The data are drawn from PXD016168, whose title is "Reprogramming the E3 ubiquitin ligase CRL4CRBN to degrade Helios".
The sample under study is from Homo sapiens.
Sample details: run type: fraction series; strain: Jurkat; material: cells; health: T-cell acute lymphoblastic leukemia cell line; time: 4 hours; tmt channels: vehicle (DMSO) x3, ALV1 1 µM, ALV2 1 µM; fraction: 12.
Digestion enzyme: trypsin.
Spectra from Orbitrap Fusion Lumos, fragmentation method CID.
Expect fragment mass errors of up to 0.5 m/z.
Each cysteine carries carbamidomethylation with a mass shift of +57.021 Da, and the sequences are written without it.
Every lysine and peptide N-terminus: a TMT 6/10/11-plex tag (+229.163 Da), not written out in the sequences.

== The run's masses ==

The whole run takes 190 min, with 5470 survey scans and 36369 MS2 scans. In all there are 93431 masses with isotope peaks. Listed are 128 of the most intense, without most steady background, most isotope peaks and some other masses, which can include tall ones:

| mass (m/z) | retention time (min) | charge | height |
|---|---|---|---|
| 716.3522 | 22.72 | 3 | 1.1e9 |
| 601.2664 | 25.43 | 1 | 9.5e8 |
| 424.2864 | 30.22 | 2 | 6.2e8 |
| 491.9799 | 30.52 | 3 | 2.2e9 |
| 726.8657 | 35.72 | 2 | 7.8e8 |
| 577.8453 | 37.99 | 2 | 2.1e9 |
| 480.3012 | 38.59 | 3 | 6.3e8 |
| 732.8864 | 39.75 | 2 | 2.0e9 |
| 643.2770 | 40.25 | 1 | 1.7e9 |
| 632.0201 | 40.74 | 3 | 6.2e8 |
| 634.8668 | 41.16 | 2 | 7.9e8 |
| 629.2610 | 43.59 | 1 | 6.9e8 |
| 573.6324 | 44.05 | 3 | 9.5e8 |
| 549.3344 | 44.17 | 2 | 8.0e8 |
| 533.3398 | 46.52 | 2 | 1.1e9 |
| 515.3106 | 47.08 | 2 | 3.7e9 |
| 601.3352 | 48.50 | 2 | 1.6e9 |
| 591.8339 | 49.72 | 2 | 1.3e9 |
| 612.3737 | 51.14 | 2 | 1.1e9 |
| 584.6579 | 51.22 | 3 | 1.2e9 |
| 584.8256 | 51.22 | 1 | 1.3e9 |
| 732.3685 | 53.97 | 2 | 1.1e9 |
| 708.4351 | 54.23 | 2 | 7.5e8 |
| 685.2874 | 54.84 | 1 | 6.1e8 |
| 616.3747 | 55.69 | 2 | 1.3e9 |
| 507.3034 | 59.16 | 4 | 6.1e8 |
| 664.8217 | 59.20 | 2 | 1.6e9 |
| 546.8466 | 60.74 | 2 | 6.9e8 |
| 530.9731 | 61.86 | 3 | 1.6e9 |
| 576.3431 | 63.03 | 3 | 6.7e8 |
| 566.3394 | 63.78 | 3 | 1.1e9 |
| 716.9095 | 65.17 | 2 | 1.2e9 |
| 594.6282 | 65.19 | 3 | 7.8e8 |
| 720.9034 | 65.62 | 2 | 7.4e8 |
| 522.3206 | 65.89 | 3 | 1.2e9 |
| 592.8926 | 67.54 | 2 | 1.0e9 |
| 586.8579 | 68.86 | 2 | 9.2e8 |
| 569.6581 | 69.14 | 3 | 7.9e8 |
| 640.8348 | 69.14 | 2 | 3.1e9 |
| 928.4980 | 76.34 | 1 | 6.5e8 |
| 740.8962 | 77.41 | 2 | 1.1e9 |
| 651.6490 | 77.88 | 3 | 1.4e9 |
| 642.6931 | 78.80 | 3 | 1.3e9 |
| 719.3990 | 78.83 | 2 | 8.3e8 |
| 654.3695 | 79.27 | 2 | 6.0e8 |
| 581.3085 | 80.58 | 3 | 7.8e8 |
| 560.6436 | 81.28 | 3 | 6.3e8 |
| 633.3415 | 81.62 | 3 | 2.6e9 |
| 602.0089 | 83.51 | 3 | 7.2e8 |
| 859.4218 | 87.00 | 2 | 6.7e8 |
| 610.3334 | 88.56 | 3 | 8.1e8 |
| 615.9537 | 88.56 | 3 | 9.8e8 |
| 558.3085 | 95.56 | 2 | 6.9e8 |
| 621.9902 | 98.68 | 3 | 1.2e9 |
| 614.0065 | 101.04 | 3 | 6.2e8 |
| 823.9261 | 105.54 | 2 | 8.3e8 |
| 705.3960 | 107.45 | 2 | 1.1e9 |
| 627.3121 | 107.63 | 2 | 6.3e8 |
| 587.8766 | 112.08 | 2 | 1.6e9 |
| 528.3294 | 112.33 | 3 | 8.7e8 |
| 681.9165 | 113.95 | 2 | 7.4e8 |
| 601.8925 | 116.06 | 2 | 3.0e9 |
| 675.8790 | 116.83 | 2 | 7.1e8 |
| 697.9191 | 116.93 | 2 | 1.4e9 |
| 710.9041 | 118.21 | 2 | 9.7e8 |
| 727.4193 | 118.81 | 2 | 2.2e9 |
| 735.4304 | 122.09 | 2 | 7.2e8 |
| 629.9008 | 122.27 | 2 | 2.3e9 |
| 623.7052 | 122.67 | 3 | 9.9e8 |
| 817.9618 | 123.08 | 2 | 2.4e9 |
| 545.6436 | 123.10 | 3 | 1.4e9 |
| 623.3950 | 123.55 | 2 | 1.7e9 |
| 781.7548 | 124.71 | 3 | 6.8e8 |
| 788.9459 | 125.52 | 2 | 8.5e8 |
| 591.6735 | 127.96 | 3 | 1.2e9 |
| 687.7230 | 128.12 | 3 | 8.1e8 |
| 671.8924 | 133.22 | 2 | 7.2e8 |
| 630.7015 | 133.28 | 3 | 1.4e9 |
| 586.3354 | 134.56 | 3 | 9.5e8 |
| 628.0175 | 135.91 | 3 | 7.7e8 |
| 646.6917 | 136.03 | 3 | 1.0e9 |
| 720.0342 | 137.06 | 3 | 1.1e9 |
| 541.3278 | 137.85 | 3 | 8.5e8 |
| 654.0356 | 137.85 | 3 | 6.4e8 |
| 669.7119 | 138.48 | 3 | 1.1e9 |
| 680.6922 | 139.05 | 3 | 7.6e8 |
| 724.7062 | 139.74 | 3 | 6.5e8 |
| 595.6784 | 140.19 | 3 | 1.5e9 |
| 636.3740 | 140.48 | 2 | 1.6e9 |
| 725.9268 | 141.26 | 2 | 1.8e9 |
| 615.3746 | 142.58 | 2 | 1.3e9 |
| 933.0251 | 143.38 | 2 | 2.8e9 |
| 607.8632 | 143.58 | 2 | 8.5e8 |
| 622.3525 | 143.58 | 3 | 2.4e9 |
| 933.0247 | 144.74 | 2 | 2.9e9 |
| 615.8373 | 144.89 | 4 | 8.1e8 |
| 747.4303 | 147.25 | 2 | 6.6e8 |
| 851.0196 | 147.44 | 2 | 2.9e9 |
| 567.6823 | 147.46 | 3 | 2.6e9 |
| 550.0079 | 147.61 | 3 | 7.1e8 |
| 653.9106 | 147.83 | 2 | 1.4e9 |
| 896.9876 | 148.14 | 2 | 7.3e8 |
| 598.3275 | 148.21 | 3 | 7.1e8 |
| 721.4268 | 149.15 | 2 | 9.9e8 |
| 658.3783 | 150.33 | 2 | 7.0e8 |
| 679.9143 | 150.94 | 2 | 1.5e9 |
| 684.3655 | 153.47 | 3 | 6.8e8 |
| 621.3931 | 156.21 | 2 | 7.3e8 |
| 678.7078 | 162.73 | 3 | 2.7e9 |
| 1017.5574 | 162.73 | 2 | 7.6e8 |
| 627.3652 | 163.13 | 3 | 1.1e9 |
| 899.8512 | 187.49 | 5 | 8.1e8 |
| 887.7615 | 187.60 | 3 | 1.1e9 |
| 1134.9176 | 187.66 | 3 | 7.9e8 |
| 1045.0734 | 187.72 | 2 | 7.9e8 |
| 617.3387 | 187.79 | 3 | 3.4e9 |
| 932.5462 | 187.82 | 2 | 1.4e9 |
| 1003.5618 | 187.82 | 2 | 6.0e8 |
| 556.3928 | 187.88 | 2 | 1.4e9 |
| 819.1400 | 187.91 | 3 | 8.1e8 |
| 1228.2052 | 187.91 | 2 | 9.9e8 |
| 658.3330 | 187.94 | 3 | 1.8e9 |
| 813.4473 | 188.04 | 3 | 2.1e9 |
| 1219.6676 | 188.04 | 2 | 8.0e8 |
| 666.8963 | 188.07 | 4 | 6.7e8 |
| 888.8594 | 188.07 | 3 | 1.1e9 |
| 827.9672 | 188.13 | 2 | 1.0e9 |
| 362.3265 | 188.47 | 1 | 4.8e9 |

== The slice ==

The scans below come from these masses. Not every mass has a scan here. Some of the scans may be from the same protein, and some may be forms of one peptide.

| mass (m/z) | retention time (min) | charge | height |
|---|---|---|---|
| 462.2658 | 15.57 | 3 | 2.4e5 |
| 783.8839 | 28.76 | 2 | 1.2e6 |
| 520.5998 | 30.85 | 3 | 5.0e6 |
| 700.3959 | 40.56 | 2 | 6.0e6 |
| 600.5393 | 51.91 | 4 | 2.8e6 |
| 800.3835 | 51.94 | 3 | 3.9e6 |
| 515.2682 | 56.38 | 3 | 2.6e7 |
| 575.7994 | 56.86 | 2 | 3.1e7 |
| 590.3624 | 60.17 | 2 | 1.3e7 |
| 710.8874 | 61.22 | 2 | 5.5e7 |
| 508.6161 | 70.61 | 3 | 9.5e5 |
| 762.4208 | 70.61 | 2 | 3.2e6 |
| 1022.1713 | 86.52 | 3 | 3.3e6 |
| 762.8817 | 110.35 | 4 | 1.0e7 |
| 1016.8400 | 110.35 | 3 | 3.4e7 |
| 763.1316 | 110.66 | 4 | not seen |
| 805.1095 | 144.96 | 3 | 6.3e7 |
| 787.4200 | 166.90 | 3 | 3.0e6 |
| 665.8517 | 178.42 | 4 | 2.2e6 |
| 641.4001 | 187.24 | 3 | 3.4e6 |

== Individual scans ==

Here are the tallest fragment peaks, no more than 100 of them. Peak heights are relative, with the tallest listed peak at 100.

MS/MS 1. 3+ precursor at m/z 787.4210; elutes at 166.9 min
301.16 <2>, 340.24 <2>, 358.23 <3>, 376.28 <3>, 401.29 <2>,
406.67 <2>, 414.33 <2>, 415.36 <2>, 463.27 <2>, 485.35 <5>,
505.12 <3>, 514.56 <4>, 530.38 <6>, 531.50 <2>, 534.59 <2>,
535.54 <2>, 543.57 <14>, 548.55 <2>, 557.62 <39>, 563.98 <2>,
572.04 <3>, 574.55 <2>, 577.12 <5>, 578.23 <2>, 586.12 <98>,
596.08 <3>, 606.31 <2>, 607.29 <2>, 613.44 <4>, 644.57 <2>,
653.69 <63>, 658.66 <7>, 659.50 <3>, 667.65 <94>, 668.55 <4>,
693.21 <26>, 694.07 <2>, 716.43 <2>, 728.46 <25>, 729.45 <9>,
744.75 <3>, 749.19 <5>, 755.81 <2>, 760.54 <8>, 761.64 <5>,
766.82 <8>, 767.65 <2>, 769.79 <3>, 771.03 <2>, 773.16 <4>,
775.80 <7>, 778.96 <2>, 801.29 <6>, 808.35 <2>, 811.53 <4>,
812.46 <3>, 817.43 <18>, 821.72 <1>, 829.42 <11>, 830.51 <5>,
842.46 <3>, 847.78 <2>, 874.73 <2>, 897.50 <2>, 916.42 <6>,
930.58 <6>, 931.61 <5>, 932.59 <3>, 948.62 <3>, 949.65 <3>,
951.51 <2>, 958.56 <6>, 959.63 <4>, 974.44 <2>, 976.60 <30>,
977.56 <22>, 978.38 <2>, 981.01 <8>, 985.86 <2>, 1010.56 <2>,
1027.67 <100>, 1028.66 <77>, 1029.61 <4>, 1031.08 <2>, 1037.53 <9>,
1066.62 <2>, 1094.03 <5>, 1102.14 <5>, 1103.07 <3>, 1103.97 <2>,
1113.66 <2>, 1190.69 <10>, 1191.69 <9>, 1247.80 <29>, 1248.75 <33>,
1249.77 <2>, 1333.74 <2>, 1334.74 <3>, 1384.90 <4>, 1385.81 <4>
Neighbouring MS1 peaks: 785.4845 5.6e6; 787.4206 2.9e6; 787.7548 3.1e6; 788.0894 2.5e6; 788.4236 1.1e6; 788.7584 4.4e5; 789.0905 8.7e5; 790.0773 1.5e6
Top hit: ALAQDTFHGYPGITEELLR
Estimated probability: 99%
Fragment annotation:
- 401.29: y3
- 414.33: b2
- 485.35: b3
- 514.56: y9(2+)
- 530.38: y4
- 531.50: y4 13C
- 557.62: b8(2+)
- 586.12: b9(2+)
- 596.08: y10(2+)
- 613.44: b4
- 667.65: b10(2+)
- 693.21: y12(2+)
- 728.46: b5
- 729.45: b5 13C
- 760.54: y6
- 761.64: y6 13C
- 766.82: y13(2+)
- 811.53: b6-H2O
- 829.42: b6
- 830.51: b6 13C
- 874.73: y15(2+)
- 930.58: y8
- 931.61: y8 13C
- 948.62: a7
- 958.56: b7-H2O
- 976.60: b7
- 977.56: b7 13C
- 1027.67: y9
- 1028.66: y9 13C
- 1113.66: b8
- 1190.69: y10
- 1191.69: y10 13C
- 1247.80: y11
- 1333.74: b10
- 1384.90: y12
- 1385.81: y12 13C

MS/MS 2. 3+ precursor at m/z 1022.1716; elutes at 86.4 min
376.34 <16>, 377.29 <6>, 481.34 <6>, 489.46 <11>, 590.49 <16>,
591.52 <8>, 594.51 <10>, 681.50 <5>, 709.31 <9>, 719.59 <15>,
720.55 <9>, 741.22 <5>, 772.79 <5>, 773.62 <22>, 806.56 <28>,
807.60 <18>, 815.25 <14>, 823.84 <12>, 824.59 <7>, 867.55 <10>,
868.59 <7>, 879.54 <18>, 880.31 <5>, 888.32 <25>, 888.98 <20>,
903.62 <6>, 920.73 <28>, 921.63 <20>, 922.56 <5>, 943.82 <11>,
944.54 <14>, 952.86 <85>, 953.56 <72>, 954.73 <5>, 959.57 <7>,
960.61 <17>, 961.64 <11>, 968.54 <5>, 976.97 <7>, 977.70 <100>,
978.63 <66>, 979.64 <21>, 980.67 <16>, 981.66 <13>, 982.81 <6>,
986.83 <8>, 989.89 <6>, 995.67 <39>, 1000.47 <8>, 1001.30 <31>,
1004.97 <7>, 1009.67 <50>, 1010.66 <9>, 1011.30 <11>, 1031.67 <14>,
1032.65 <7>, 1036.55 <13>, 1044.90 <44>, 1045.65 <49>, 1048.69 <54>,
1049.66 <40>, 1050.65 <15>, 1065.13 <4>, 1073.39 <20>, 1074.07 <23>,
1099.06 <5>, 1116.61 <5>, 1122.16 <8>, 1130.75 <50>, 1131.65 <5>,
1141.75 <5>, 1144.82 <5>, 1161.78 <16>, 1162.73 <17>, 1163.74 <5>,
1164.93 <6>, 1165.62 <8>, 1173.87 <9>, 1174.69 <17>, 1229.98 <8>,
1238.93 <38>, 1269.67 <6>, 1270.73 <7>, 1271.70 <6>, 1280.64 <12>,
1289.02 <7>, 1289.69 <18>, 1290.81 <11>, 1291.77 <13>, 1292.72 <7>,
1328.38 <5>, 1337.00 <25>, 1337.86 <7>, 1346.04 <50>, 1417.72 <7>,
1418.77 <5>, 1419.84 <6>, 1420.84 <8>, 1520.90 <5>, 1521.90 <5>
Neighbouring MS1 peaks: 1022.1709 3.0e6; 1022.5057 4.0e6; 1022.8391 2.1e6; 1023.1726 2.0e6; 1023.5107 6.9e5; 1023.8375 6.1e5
Top hit: NHLSGEICEM[Oxidation]QTEELAGNSETLK
Estimated probability: 99%
Fragment annotation:
- 376.34: y1
- 481.34: b2
- 489.46: y2
- 590.49: y3
- 591.52: y3 13C
- 594.51: b3
- 681.50: b4
- 709.31: b10(2+)
- 719.59: y4
- 806.56: y5
- 807.60: y5 13C
- 823.84: b12(2+)
- 867.55: b6
- 868.59: b6 13C
- 888.32: b13(2+)
- 903.62: y6-NH3
- 920.73: y6
- 921.63: y6 13C
- 952.86: b14(2+)
- 959.57: y7-H2O
- 960.61: y7-NH3
- 961.64: y7-NH3 13C
- 977.70: y7
- 978.63: y7 13C
- 1031.67: y8-NH3
- 1032.65: y8-NH3 13C
- 1044.90: b16(2+)
- 1048.69: y8
- 1049.66: y8 13C
- 1073.39: b17(2+)
- 1144.82: y9-NH3
- 1161.78: y9
- 1173.87: b19(2+)
- 1269.67: b9
- 1419.84: y11
- 1520.90: y12
- 1521.90: y12 13C

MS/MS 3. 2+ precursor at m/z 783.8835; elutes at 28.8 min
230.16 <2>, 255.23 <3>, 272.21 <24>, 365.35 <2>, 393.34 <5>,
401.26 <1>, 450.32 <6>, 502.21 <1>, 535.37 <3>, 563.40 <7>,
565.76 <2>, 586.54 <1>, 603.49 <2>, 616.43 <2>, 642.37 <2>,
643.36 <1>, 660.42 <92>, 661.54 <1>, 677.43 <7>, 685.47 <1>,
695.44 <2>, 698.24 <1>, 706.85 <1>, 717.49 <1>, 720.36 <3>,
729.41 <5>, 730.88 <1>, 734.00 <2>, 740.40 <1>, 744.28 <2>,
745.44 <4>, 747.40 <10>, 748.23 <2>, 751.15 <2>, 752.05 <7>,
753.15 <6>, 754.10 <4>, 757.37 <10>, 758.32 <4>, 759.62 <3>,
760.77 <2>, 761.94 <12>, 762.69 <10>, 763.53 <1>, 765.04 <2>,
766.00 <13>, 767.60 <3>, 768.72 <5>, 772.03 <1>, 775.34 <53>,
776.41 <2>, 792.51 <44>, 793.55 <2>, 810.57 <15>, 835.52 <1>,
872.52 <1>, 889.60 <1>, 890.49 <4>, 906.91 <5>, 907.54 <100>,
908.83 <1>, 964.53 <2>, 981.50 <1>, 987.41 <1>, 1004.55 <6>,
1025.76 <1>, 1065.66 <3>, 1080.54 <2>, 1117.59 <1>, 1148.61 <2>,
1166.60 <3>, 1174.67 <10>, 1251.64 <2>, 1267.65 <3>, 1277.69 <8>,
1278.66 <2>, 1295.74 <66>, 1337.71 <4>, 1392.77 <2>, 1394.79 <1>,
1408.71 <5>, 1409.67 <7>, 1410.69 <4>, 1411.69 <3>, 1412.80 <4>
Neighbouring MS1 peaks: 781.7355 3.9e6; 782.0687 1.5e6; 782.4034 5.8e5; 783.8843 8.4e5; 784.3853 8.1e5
Top hit: YGINDN[Deamidated]GTTEPR
Estimated probability: 99%
Fragment annotation:
- 255.23: y2-NH3
- 272.21: y2
- 393.34: b1
- 401.26: y3
- 450.32: b2
- 535.37: a3
- 563.40: b3
- 642.37: y6-H2O
- 660.42: y6
- 661.54: y6 13C
- 677.43: b4
- 757.37: y7-H2O
- 792.51: b5
- 793.55: b5 13C
- 907.54: b6
- 964.53: b7
- 1004.55: y9
- 1065.66: b8
- 1148.61: b9-H2O
- 1166.60: b9
- 1174.67: y11
- 1267.65: a10
- 1277.69: b10-H2O
- 1295.74: b10
- 1392.77: b11

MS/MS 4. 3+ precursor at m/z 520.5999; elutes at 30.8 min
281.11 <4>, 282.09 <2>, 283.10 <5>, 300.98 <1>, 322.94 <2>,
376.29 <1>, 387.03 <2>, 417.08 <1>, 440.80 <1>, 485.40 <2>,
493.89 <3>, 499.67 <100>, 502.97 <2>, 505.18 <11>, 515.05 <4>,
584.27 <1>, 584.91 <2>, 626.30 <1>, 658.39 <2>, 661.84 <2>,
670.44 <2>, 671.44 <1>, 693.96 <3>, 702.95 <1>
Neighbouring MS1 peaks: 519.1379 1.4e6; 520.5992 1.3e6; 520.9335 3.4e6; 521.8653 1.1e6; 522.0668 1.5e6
Top hit: REEM[Oxidation]VNYFAR
Estimated probability: 90%
Fragment annotation:
- 493.89: b6-H2O(2+)
- 502.97: b6(2+)

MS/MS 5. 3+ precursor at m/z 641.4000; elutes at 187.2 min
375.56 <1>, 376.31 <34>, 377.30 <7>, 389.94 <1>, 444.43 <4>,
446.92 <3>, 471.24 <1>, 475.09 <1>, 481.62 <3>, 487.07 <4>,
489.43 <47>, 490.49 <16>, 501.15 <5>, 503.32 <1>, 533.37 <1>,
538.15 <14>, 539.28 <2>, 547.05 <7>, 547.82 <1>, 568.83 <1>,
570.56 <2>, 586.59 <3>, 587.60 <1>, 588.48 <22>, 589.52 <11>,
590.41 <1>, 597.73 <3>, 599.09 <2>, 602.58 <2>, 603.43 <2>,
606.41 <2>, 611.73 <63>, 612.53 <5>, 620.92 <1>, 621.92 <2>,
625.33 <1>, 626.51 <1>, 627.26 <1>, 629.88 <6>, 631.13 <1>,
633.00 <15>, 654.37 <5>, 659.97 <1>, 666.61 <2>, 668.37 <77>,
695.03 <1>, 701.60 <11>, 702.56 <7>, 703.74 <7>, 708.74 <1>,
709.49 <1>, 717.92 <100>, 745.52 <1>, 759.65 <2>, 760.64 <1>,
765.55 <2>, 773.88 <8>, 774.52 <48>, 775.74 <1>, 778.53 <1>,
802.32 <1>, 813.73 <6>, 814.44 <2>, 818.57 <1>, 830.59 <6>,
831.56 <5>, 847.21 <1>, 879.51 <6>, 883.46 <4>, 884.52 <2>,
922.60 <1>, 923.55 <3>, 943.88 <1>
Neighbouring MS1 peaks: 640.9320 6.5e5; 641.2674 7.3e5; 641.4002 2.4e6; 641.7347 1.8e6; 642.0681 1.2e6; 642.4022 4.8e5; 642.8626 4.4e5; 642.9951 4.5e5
Top hit: QHGILNSLEIVLK
Estimated probability: 99%
Fragment annotation:
- 376.31: y1
- 377.30: y1 13C
- 446.92: b6(2+)
- 489.43: y2
- 538.15: b8-H2O(2+)
- 547.05: b8(2+)
- 588.48: y3
- 589.52: y3 13C
- 611.73: b9(2+)
- 668.37: b10(2+)
- 701.60: y4
- 773.88: b12(2+) or y12-H2O(2+)
- 830.59: y5

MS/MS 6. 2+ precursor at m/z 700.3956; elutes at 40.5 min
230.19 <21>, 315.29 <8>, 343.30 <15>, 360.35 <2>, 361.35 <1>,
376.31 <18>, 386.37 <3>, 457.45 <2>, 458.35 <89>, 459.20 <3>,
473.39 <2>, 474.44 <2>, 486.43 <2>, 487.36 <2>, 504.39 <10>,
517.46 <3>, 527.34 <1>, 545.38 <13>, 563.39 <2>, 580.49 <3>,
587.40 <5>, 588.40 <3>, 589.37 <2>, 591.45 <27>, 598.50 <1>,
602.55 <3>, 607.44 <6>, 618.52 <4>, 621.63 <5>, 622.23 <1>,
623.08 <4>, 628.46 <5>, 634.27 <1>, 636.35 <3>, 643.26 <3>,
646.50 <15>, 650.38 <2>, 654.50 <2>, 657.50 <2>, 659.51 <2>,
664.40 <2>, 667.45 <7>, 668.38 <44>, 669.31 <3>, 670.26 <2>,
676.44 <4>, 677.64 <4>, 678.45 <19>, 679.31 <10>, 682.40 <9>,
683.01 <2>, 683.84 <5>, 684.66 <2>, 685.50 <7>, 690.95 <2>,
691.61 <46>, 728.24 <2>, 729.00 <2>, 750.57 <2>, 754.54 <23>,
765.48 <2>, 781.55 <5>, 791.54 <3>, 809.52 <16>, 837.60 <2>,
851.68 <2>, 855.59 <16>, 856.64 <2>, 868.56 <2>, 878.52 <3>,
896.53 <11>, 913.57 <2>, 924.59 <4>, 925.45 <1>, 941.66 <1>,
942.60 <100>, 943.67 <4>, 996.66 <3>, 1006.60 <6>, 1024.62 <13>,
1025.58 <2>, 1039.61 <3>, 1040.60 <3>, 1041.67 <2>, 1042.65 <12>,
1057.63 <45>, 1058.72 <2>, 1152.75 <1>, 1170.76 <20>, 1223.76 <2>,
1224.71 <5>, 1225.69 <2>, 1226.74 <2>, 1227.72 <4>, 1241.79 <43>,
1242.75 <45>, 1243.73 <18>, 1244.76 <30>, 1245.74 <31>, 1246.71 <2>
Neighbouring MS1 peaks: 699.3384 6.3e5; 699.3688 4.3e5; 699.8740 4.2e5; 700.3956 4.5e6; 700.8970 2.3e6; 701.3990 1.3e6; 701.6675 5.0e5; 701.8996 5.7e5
Top hit: LDSTYSQK
Estimated probability: 99%
Fragment annotation:
- 315.29: a1
- 343.30: b1
- 376.31: y1
- 458.35: b2
- 459.20: b2 13C
- 487.36: y2-NH3
- 504.39: y2
- 517.46: a3
- 545.38: b3
- 591.45: y3
- 628.46: b4-H2O
- 646.50: b4
- 691.61: precursor-H2O(2+)
- 754.54: y4
- 781.55: a5
- 791.54: b5-H2O
- 809.52: b5
- 855.59: y5
- 856.64: y5 13C
- 878.52: b6-H2O
- 896.53: b6
- 924.59: y6-H2O
- 925.45: y6-H2O 13C
- 942.60: y6
- 943.67: y6 13C
- 1006.60: b7-H2O
- 1024.62: b7
- 1025.58: b7 13C
- 1039.61: y7-H2O
- 1040.60: y7-NH3
- 1041.67: y7-NH3 13C
- 1057.63: y7
- 1058.72: y7 13C

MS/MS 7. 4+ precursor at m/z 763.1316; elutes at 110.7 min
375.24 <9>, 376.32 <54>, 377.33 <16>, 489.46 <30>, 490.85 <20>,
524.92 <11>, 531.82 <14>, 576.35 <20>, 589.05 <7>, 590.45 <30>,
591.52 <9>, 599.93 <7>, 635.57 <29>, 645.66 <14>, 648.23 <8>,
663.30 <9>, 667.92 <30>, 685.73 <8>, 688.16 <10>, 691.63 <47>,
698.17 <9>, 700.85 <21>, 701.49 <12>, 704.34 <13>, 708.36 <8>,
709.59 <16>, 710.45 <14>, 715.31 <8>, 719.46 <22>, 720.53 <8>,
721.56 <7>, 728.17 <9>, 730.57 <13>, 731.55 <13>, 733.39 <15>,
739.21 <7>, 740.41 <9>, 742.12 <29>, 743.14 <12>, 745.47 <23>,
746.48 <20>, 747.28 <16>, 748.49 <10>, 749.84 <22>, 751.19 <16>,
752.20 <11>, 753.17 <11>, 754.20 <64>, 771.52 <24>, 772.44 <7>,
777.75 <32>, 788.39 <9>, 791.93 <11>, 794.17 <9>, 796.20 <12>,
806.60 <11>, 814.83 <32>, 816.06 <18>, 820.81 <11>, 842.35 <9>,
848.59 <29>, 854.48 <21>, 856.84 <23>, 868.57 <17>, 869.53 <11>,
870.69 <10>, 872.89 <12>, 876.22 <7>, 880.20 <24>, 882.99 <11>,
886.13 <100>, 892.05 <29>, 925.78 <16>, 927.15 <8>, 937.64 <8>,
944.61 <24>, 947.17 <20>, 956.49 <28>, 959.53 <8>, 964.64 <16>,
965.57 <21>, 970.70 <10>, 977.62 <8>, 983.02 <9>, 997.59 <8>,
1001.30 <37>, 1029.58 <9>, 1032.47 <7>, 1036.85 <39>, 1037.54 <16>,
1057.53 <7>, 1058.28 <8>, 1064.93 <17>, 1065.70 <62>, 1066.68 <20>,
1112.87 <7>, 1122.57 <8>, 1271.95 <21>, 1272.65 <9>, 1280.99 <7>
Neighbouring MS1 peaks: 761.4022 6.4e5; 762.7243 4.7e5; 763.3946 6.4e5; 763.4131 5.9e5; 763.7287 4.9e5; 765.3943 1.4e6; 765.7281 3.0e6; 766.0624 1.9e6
Top hit: NHLSGEICEMQTEELAGNSETLK selected as M+1
Estimated probability: 95%
Fragment annotation:
- 376.32: y1
- 377.33: y1 13C
- 489.46: y2
- 490.85: b7(2+)
- 576.35: b3-H2O
- 590.45: y3
- 591.52: y3 13C
- 635.57: b9(2+)
- 719.46: y4
- 806.60: y5
- 880.20: b13(2+)
- 944.61: b14(2+)
- 977.62: y7
- 1001.30: b15(2+)
- 1036.85: b16(2+)
- 1280.99: b21(2+)

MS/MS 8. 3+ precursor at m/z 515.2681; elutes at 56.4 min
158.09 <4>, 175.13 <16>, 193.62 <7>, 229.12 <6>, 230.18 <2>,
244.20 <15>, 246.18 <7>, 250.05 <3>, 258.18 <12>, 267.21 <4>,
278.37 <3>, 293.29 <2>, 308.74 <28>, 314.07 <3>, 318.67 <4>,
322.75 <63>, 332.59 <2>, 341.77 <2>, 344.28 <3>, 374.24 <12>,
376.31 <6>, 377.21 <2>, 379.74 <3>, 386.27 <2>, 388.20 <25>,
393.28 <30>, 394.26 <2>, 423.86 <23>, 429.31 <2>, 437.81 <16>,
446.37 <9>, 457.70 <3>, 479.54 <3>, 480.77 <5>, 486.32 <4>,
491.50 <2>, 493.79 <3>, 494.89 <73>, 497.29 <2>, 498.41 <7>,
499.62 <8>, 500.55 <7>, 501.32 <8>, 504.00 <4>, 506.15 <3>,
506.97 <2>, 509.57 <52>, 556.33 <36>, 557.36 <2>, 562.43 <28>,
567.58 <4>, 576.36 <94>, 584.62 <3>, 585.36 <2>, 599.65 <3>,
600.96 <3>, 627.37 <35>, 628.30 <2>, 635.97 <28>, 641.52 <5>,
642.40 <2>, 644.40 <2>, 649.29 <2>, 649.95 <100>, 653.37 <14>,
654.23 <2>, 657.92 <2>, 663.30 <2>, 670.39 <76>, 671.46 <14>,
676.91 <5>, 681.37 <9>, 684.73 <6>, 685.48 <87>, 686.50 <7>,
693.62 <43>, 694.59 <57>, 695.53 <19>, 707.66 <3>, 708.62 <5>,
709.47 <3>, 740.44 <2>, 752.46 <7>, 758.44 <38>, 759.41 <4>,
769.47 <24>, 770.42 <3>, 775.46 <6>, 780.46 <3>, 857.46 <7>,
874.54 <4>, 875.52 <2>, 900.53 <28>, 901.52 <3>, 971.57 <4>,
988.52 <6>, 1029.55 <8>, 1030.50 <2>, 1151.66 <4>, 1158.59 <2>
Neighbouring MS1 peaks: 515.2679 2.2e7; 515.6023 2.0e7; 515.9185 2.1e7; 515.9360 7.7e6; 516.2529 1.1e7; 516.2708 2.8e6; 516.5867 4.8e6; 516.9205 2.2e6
Top hit: REEMVNYFAR
Estimated probability: 99%
Fragment annotation:
- 158.09: y1-NH3
- 175.13: y1
- 246.18: y2
- 258.18: b2(2+)
- 322.75: b3(2+)
- 386.27: b1
- 388.20: b4(2+)
- 393.28: y3
- 394.26: y3 13C
- 437.81: b5(2+)
- 494.89: b6(2+)
- 509.57: precursor-H2O(3+)
- 556.33: y4
- 557.36: y4 13C
- 576.36: b7(2+)
- 627.37: b3-NH3
- 628.30: b3-NH3 13C
- 644.40: b3
- 649.95: b8(2+)
- 653.37: y5-NH3
- 654.23: y5-NH3 13C
- 670.39: y5
- 671.46: y5 13C
- 685.48: b9(2+)
- 758.44: b4-NH3
- 759.41: b4-NH3 13C
- 769.47: y6
- 770.42: y6 13C
- 775.46: b4
- 874.54: b5
- 875.52: b5 13C
- 900.53: y7
- 901.52: y7 13C
- 971.57: b6-NH3
- 988.52: b6
- 1029.55: y8
- 1030.50: y8 13C
- 1151.66: b7
- 1158.59: y9

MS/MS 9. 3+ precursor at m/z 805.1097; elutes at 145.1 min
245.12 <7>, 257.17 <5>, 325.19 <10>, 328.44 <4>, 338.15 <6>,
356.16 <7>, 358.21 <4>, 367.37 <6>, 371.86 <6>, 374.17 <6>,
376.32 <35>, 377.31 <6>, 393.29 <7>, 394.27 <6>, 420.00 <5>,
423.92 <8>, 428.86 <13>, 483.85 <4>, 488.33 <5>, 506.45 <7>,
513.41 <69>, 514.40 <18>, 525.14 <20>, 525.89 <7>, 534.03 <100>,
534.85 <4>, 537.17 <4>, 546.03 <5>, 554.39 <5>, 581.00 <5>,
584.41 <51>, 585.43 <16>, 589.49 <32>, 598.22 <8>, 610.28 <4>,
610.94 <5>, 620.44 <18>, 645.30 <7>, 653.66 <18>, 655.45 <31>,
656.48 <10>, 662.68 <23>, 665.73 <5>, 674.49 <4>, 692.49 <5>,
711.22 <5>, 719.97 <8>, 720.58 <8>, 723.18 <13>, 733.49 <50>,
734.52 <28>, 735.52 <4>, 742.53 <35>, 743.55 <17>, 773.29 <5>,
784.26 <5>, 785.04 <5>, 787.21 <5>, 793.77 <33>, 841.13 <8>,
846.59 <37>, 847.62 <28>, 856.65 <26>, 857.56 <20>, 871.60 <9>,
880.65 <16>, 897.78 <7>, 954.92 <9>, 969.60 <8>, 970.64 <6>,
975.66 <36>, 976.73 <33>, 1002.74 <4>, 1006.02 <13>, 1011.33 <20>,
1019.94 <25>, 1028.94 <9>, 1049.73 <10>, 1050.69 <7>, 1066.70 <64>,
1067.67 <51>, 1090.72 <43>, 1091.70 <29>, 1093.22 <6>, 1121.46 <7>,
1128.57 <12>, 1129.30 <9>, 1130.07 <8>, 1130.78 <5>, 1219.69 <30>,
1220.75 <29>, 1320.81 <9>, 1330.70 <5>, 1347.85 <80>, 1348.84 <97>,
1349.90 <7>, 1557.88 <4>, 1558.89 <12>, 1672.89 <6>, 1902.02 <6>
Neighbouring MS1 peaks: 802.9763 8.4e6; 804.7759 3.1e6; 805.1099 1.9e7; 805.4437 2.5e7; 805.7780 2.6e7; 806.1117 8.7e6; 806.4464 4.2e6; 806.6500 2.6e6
Top hit: YLNILEDEQPLNSAAHK
Estimated probability: 99%
Fragment annotation:
- 257.17: y2(2+)
- 328.44: y4(2+)
- 371.86: y5(2+)
- 376.32: y1
- 377.31: y1 13C
- 393.29: b1
- 423.92: b5(2+)
- 428.86: y6(2+)
- 506.45: b2
- 513.41: y2
- 514.40: y2 13C
- 534.03: y8(2+)
- 584.41: y3
- 585.43: y3 13C
- 598.22: y9(2+)
- 620.44: b3
- 653.66: y10-H2O(2+)
- 655.45: y4
- 656.48: y4 13C
- 662.68: y10(2+)
- 719.97: y11(2+)
- 723.18: b10(2+)
- 733.49: b4
- 734.52: b4 13C
- 742.53: y5
- 743.55: y5 13C
- 841.13: y13(2+)
- 846.59: b5
- 856.65: y6
- 897.78: y14(2+)
- 954.92: y15(2+)
- 969.60: y7
- 975.66: b6
- 1011.33: y16(2+)
- 1019.94: b16(2+)
- 1066.70: y8
- 1067.67: y8 13C
- 1090.72: b7
- 1091.70: b7 13C
- 1219.69: b8
- 1330.70: b9-NH3
- 1347.85: b9
- 1557.88: b11

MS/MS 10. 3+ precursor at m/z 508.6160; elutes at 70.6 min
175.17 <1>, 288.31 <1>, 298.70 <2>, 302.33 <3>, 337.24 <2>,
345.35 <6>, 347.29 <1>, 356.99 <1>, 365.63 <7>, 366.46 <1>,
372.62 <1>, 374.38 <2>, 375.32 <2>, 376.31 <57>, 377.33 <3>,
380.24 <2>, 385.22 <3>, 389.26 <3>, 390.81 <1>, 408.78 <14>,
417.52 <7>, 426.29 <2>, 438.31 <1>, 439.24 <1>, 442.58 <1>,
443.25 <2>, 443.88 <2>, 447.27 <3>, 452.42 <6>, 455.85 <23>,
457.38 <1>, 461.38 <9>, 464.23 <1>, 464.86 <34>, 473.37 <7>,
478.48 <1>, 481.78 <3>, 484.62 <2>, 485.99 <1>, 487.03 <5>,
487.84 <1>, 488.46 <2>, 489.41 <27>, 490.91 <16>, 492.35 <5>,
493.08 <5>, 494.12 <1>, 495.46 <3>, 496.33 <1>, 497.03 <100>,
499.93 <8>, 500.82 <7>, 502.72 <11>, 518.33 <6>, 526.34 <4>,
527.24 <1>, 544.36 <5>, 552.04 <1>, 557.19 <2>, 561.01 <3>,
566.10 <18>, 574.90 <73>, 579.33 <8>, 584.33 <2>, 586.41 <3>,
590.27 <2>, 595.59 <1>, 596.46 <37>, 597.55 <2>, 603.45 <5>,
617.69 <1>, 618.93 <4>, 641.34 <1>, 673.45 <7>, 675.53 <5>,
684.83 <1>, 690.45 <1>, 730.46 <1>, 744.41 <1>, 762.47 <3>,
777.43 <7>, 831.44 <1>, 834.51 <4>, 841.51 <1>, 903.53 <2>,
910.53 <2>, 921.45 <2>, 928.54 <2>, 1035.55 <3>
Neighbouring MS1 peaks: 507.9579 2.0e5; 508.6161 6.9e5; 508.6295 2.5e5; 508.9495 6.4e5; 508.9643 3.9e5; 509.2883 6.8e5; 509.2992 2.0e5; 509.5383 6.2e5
Top hit: MMSPTGSNLK
Estimated probability: 99%
Fragment annotation:
- 302.33: y3(2+)
- 374.38: y5(2+)
- 376.31: y1
- 377.33: y1 13C
- 380.24: b5-H2O(2+)
- 389.26: b5(2+)
- 408.78: b6-H2O(2+)
- 461.38: b7(2+)
- 473.37: y7(2+)
- 489.41: y2
- 492.35: b2
- 502.72: precursor-H2O(3+)
- 518.33: b8(2+)
- 566.10: b9-H2O(2+)
- 574.90: b9(2+)
- 579.33: b3
- 586.41: y3-NH3
- 603.45: y3
- 673.45: y4-NH3
- 777.43: b5
- 834.51: b6
- 921.45: b7
- 928.54: y7-NH3
- 1035.55: b8

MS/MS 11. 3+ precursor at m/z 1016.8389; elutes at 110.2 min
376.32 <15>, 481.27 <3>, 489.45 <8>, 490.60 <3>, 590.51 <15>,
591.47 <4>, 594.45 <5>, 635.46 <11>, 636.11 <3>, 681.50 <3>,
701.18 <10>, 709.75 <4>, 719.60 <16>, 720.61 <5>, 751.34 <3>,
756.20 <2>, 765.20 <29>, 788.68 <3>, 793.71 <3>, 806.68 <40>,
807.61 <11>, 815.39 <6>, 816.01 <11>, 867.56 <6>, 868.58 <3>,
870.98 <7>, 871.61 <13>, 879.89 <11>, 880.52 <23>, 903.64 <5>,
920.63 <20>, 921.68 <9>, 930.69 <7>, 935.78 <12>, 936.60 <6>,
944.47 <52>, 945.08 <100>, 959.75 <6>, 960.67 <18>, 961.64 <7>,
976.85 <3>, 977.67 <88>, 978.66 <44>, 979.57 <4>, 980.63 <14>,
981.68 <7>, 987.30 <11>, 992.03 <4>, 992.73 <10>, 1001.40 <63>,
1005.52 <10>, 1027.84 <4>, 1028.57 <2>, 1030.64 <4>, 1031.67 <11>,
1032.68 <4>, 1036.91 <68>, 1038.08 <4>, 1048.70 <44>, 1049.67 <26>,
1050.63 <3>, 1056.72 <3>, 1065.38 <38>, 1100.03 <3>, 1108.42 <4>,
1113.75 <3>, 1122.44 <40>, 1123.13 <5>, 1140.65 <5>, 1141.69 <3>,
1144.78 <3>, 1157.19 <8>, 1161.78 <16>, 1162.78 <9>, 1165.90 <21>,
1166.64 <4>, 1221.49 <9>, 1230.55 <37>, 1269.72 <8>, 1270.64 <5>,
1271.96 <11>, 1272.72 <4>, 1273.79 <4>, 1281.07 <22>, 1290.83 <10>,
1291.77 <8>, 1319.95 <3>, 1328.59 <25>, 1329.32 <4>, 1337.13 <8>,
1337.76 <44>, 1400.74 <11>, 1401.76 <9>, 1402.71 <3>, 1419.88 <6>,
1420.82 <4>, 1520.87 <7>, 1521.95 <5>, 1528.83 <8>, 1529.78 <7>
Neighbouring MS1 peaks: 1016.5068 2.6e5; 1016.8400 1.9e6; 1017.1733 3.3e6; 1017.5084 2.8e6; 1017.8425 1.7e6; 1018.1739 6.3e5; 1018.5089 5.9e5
Compared with scan 2, this peptide measures about 16.00 Da lighter. Shared peaks include scan 2's y4, y5, y6, y7, y8, y9, y11 and y12. Moved by the same mass, divided by the ion's charge: that scan's b10(2+) to 701.18, b13(2+) to 879.89, b14(2+) to 944.47, b16(2+) to 1036.91, b17(2+) to 1065.38.
Top hit: NHLSGEICEMQTEELAGNSETLK
Estimated probability: 99%
Fragment annotation:
- 376.32: y1
- 481.27: b2
- 489.45: y2
- 490.60: y2 13C
- 590.51: y3
- 591.47: y3 13C
- 594.45: b3
- 635.46: b9(2+)
- 681.50: b4
- 701.18: b10(2+)
- 719.60: y4
- 720.61: y4 13C
- 765.20: b11(2+)
- 806.68: y5
- 807.61: y5 13C
- 867.56: b6
- 868.58: b6 13C
- 879.89: b13(2+)
- 903.64: y6-NH3
- 920.63: y6
- 921.68: y6 13C
- 944.47: b14(2+)
- 960.67: y7-NH3
- 961.64: y7-NH3 13C
- 977.67: y7
- 978.66: y7 13C
- 980.63: b7
- 981.68: b7 13C
- 1001.40: b15(2+)
- 1030.64: y8-H2O
- 1031.67: y8-NH3
- 1032.68: y8-NH3 13C
- 1036.91: b16(2+)
- 1048.70: y8
- 1049.67: y8 13C
- 1065.38: b17(2+)
- 1122.44: b18(2+)
- 1140.65: b8
- 1141.69: b8 13C
- 1144.78: y9-NH3
- 1161.78: y9
- 1162.78: y9 13C
- 1165.90: b19(2+)
- 1230.55: b20(2+)
- 1269.72: b9
- 1270.64: b9 13C
- 1273.79: y10-NH3
- 1281.07: b21(2+)
- 1290.83: y10
- 1291.77: y10 13C
- 1337.13: b22(2+)
- 1400.74: b10
- 1401.76: b10 13C
- 1419.88: y11
- 1420.82: y11 13C
- 1520.87: y12
- 1521.95: y12 13C
- 1528.83: b11
- 1529.78: b11 13C

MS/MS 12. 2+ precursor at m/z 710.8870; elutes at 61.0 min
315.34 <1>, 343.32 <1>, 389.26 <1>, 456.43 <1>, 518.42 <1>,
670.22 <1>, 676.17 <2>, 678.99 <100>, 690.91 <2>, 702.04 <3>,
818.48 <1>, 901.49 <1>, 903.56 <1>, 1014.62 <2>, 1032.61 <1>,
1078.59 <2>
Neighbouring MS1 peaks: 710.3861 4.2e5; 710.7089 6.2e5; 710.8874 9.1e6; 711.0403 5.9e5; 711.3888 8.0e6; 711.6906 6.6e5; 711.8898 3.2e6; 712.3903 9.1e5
Top hit: ILM[Oxidation]GNEELTR
Estimated probability: 90%
Fragment annotation:
- 315.34: a1
- 343.32: b1
- 456.43: b2
- 702.04: precursor-H2O(2+)
- 903.56: b6
- 1014.62: b7-H2O
- 1032.61: b7

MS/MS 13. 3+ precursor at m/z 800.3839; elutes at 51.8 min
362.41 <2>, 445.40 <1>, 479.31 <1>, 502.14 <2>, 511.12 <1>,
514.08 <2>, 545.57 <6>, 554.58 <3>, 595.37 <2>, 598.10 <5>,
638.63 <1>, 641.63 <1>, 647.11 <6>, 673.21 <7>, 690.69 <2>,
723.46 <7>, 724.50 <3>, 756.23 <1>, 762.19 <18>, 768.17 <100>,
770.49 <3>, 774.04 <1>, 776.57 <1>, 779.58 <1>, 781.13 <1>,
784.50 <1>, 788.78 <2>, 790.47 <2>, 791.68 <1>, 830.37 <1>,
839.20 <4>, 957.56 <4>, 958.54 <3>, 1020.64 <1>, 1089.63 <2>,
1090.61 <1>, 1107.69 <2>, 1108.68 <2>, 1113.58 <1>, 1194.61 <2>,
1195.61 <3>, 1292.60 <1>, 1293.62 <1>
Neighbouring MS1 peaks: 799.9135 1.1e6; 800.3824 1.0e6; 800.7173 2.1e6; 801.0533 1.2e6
Top hit: DLHQPSLSPAS[Phospho]PHSQGFER
Estimated probability: 95%
Fragment annotation:
- 514.08: y9-H3PO4(2+)
- 595.37: b3
- 647.11: y11(2+)
- 673.21: b11-H3PO4(2+)
- 762.19: b12-NH3(2+)
- 768.17: precursor-H3PO4(3+)
- 770.49: b12(2+)
- 957.56: y8
- 1107.69: b8
- 1194.61: y11-H3PO4
- 1195.61: y10
- 1292.60: y11
- 1293.62: y11 13C

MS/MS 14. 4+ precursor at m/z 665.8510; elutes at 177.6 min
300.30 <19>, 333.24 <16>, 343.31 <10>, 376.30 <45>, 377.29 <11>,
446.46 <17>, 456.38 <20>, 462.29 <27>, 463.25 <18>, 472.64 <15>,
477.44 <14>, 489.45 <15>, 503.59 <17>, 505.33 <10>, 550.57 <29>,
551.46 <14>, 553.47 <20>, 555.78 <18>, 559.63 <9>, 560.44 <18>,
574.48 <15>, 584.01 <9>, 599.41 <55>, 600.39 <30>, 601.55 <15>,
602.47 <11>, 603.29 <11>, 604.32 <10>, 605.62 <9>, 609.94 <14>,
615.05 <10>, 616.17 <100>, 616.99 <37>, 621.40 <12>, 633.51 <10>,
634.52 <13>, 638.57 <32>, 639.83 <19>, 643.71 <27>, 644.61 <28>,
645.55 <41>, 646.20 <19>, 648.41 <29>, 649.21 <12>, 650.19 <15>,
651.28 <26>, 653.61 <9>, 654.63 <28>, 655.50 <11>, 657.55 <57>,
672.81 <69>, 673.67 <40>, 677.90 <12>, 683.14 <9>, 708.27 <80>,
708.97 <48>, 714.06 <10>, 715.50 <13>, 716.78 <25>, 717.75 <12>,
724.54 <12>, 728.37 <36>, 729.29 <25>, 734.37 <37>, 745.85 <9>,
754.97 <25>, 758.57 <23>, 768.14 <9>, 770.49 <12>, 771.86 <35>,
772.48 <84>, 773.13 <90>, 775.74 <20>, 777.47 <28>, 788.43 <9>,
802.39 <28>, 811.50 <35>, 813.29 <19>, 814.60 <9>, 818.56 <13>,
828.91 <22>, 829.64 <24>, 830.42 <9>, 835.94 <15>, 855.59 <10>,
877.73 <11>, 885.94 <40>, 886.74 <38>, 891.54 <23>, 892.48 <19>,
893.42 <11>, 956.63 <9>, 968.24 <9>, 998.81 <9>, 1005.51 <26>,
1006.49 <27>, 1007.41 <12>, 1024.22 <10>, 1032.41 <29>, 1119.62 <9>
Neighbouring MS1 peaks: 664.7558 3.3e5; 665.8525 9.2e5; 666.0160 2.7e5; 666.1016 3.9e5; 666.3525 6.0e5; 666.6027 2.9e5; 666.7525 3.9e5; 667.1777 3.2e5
Top hit: LRPNLEFMLAQLNYEHETGR
Estimated probability: 99%
Fragment annotation:
- 333.24: y3
- 343.31: b1
- 462.29: y4
- 550.57: b7(2+)
- 599.41: y5
- 616.17: b8(2+)
- 708.27: b10(2+)
- 728.37: y6
- 771.86: b11(2+)
- 885.94: b13(2+)
- 891.54: y7
- 1005.51: y8

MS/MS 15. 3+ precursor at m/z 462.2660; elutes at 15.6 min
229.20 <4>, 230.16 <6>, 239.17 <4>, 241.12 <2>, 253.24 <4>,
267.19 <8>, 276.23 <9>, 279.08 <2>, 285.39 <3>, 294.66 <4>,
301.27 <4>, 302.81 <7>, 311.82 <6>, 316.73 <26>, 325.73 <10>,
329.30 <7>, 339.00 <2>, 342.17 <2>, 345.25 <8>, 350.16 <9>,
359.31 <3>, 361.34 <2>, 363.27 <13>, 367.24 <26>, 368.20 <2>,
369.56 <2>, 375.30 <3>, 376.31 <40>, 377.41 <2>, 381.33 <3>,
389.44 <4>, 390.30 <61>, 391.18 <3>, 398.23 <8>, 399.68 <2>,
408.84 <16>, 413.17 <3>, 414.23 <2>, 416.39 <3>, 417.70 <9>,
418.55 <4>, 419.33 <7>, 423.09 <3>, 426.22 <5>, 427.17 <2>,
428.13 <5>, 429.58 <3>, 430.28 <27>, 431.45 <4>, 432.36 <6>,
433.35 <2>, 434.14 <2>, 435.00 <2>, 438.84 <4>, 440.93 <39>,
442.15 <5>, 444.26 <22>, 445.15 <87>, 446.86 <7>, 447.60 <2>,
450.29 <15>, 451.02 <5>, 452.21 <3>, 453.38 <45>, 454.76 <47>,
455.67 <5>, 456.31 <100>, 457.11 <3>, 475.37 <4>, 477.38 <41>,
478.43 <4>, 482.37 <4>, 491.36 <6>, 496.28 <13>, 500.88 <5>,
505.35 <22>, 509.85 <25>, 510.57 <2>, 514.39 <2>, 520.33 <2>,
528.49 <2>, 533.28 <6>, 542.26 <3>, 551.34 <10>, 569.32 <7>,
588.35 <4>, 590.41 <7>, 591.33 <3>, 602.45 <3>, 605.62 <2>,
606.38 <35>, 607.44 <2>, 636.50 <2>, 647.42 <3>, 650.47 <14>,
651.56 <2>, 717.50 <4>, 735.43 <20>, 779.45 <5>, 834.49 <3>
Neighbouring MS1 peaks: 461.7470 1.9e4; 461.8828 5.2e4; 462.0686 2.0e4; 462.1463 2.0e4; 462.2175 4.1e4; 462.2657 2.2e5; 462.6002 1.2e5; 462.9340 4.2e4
Top hit: HPSVEETK
Estimated probability: 99%
Fragment annotation:
- 276.23: b3(2+)
- 316.73: b4-H2O(2+)
- 325.73: b4(2+)
- 367.24: b1
- 376.31: y1
- 377.41: y1 13C
- 390.30: b5(2+)
- 408.84: y5-H2O(2+)
- 417.70: y5(2+)
- 454.76: b6(2+)
- 456.31: precursor-H2O(3+)
- 477.38: y2
- 478.43: y2 13C
- 496.28: b7-H2O(2+)
- 505.35: b7(2+)
- 509.85: y7(2+)
- 551.34: b3
- 606.38: y3
- 607.44: y3 13C
- 650.47: b4
- 651.56: b4 13C
- 735.43: y4
- 779.45: b5
- 834.49: y5

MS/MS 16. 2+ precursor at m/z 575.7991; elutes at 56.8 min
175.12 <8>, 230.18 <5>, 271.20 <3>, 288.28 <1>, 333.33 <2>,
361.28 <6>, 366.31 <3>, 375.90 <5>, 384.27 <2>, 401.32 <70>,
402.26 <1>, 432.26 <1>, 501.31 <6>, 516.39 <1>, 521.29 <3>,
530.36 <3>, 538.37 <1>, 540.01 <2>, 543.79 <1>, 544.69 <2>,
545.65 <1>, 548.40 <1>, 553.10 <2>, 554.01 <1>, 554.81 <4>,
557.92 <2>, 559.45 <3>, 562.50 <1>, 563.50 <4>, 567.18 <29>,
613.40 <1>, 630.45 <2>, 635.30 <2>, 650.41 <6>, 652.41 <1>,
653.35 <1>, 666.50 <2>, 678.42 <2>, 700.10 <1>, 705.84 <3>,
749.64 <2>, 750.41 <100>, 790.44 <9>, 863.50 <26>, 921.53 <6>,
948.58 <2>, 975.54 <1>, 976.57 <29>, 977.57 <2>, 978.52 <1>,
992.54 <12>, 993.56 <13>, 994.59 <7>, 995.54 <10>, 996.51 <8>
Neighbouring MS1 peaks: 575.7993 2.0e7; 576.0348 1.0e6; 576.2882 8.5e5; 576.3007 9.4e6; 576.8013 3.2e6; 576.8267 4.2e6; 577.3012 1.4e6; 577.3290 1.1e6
Top hit: MCNDLLR
Estimated probability: 99%
Fragment annotation:
- 175.12: y1
- 271.20: y2-NH3
- 288.28: y2
- 361.28: b1
- 401.32: y3
- 402.26: y3 13C
- 521.29: b2
- 567.18: precursor-H2O(2+)
- 630.45: y5
- 635.30: b3
- 750.41: b4
- 790.44: y6
- 863.50: b5
- 948.58: a6
- 976.57: b6
- 977.57: b6 13C

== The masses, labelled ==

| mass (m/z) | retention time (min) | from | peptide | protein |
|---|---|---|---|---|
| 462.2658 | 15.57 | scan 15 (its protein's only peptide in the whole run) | HPSVEETK | THEMIS (rests on one peptide) |
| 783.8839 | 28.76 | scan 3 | YGINDN[Deamidated]GTTEPR | POLR3A |
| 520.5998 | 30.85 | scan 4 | REEM[Oxidation]VNYFAR | NAA35 |
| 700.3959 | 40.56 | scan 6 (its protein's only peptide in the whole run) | LDSTYSQK | RGS3 (rests on one peptide) |
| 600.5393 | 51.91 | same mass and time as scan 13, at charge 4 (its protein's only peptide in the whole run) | DLHQPSLSPAS[Phospho]PHSQGFER | OSBPL8 (rests on one peptide) |
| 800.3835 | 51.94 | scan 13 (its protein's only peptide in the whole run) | DLHQPSLSPAS[Phospho]PHSQGFER | OSBPL8 (rests on one peptide) |
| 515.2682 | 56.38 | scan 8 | REEMVNYFAR | NAA35 |
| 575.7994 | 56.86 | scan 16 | MCNDLLR | THOC1 |
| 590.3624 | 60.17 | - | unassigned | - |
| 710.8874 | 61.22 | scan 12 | ILM[Oxidation]GNEELTR | THOC1 |
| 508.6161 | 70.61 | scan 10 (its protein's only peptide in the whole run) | MMSPTGSNLK | ZFYVE16 (rests on one peptide) |
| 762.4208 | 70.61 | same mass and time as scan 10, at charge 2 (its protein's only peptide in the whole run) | MMSPTGSNLK | ZFYVE16 (rests on one peptide) |
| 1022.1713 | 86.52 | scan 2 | NHLSGEICEM[Oxidation]QTEELAGNSETLK | PCM1 |
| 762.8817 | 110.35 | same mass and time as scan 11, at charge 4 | NHLSGEICEMQTEELAGNSETLK | PCM1 |
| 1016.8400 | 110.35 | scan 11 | NHLSGEICEMQTEELAGNSETLK | PCM1 |
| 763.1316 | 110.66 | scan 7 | NHLSGEICEMQTEELAGNSETLK selected as M+1 | PCM1 |
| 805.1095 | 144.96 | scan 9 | YLNILEDEQPLNSAAHK | PCM1 |
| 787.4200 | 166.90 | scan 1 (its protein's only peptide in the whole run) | ALAQDTFHGYPGITEELLR | COMMD1 (rests on one peptide) |
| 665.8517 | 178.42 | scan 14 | LRPNLEFMLAQLNYEHETGR | UTP20 |
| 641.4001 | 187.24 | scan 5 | QHGILNSLEIVLK | UTP20 |

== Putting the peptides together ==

- Scans 2, 7, 9 and 11: 2 peptides of Pericentriolar material 1 protein (PCM1, Q15154). These scans cover residues 1873-1889 and 1992-2014 of its 2024 residues.
- Scans 5 and 14: 2 peptides of Small subunit processome component 20 homolog (UTP20, O75691). These scans cover residues 1094-1106 and 2281-2300 of its 2785 residues.
- Scans 12 and 16: 2 peptides of THO complex subunit 1 (THOC1, Q96FV9). These scans cover residues 139-145 and 431-440 of its 657 residues.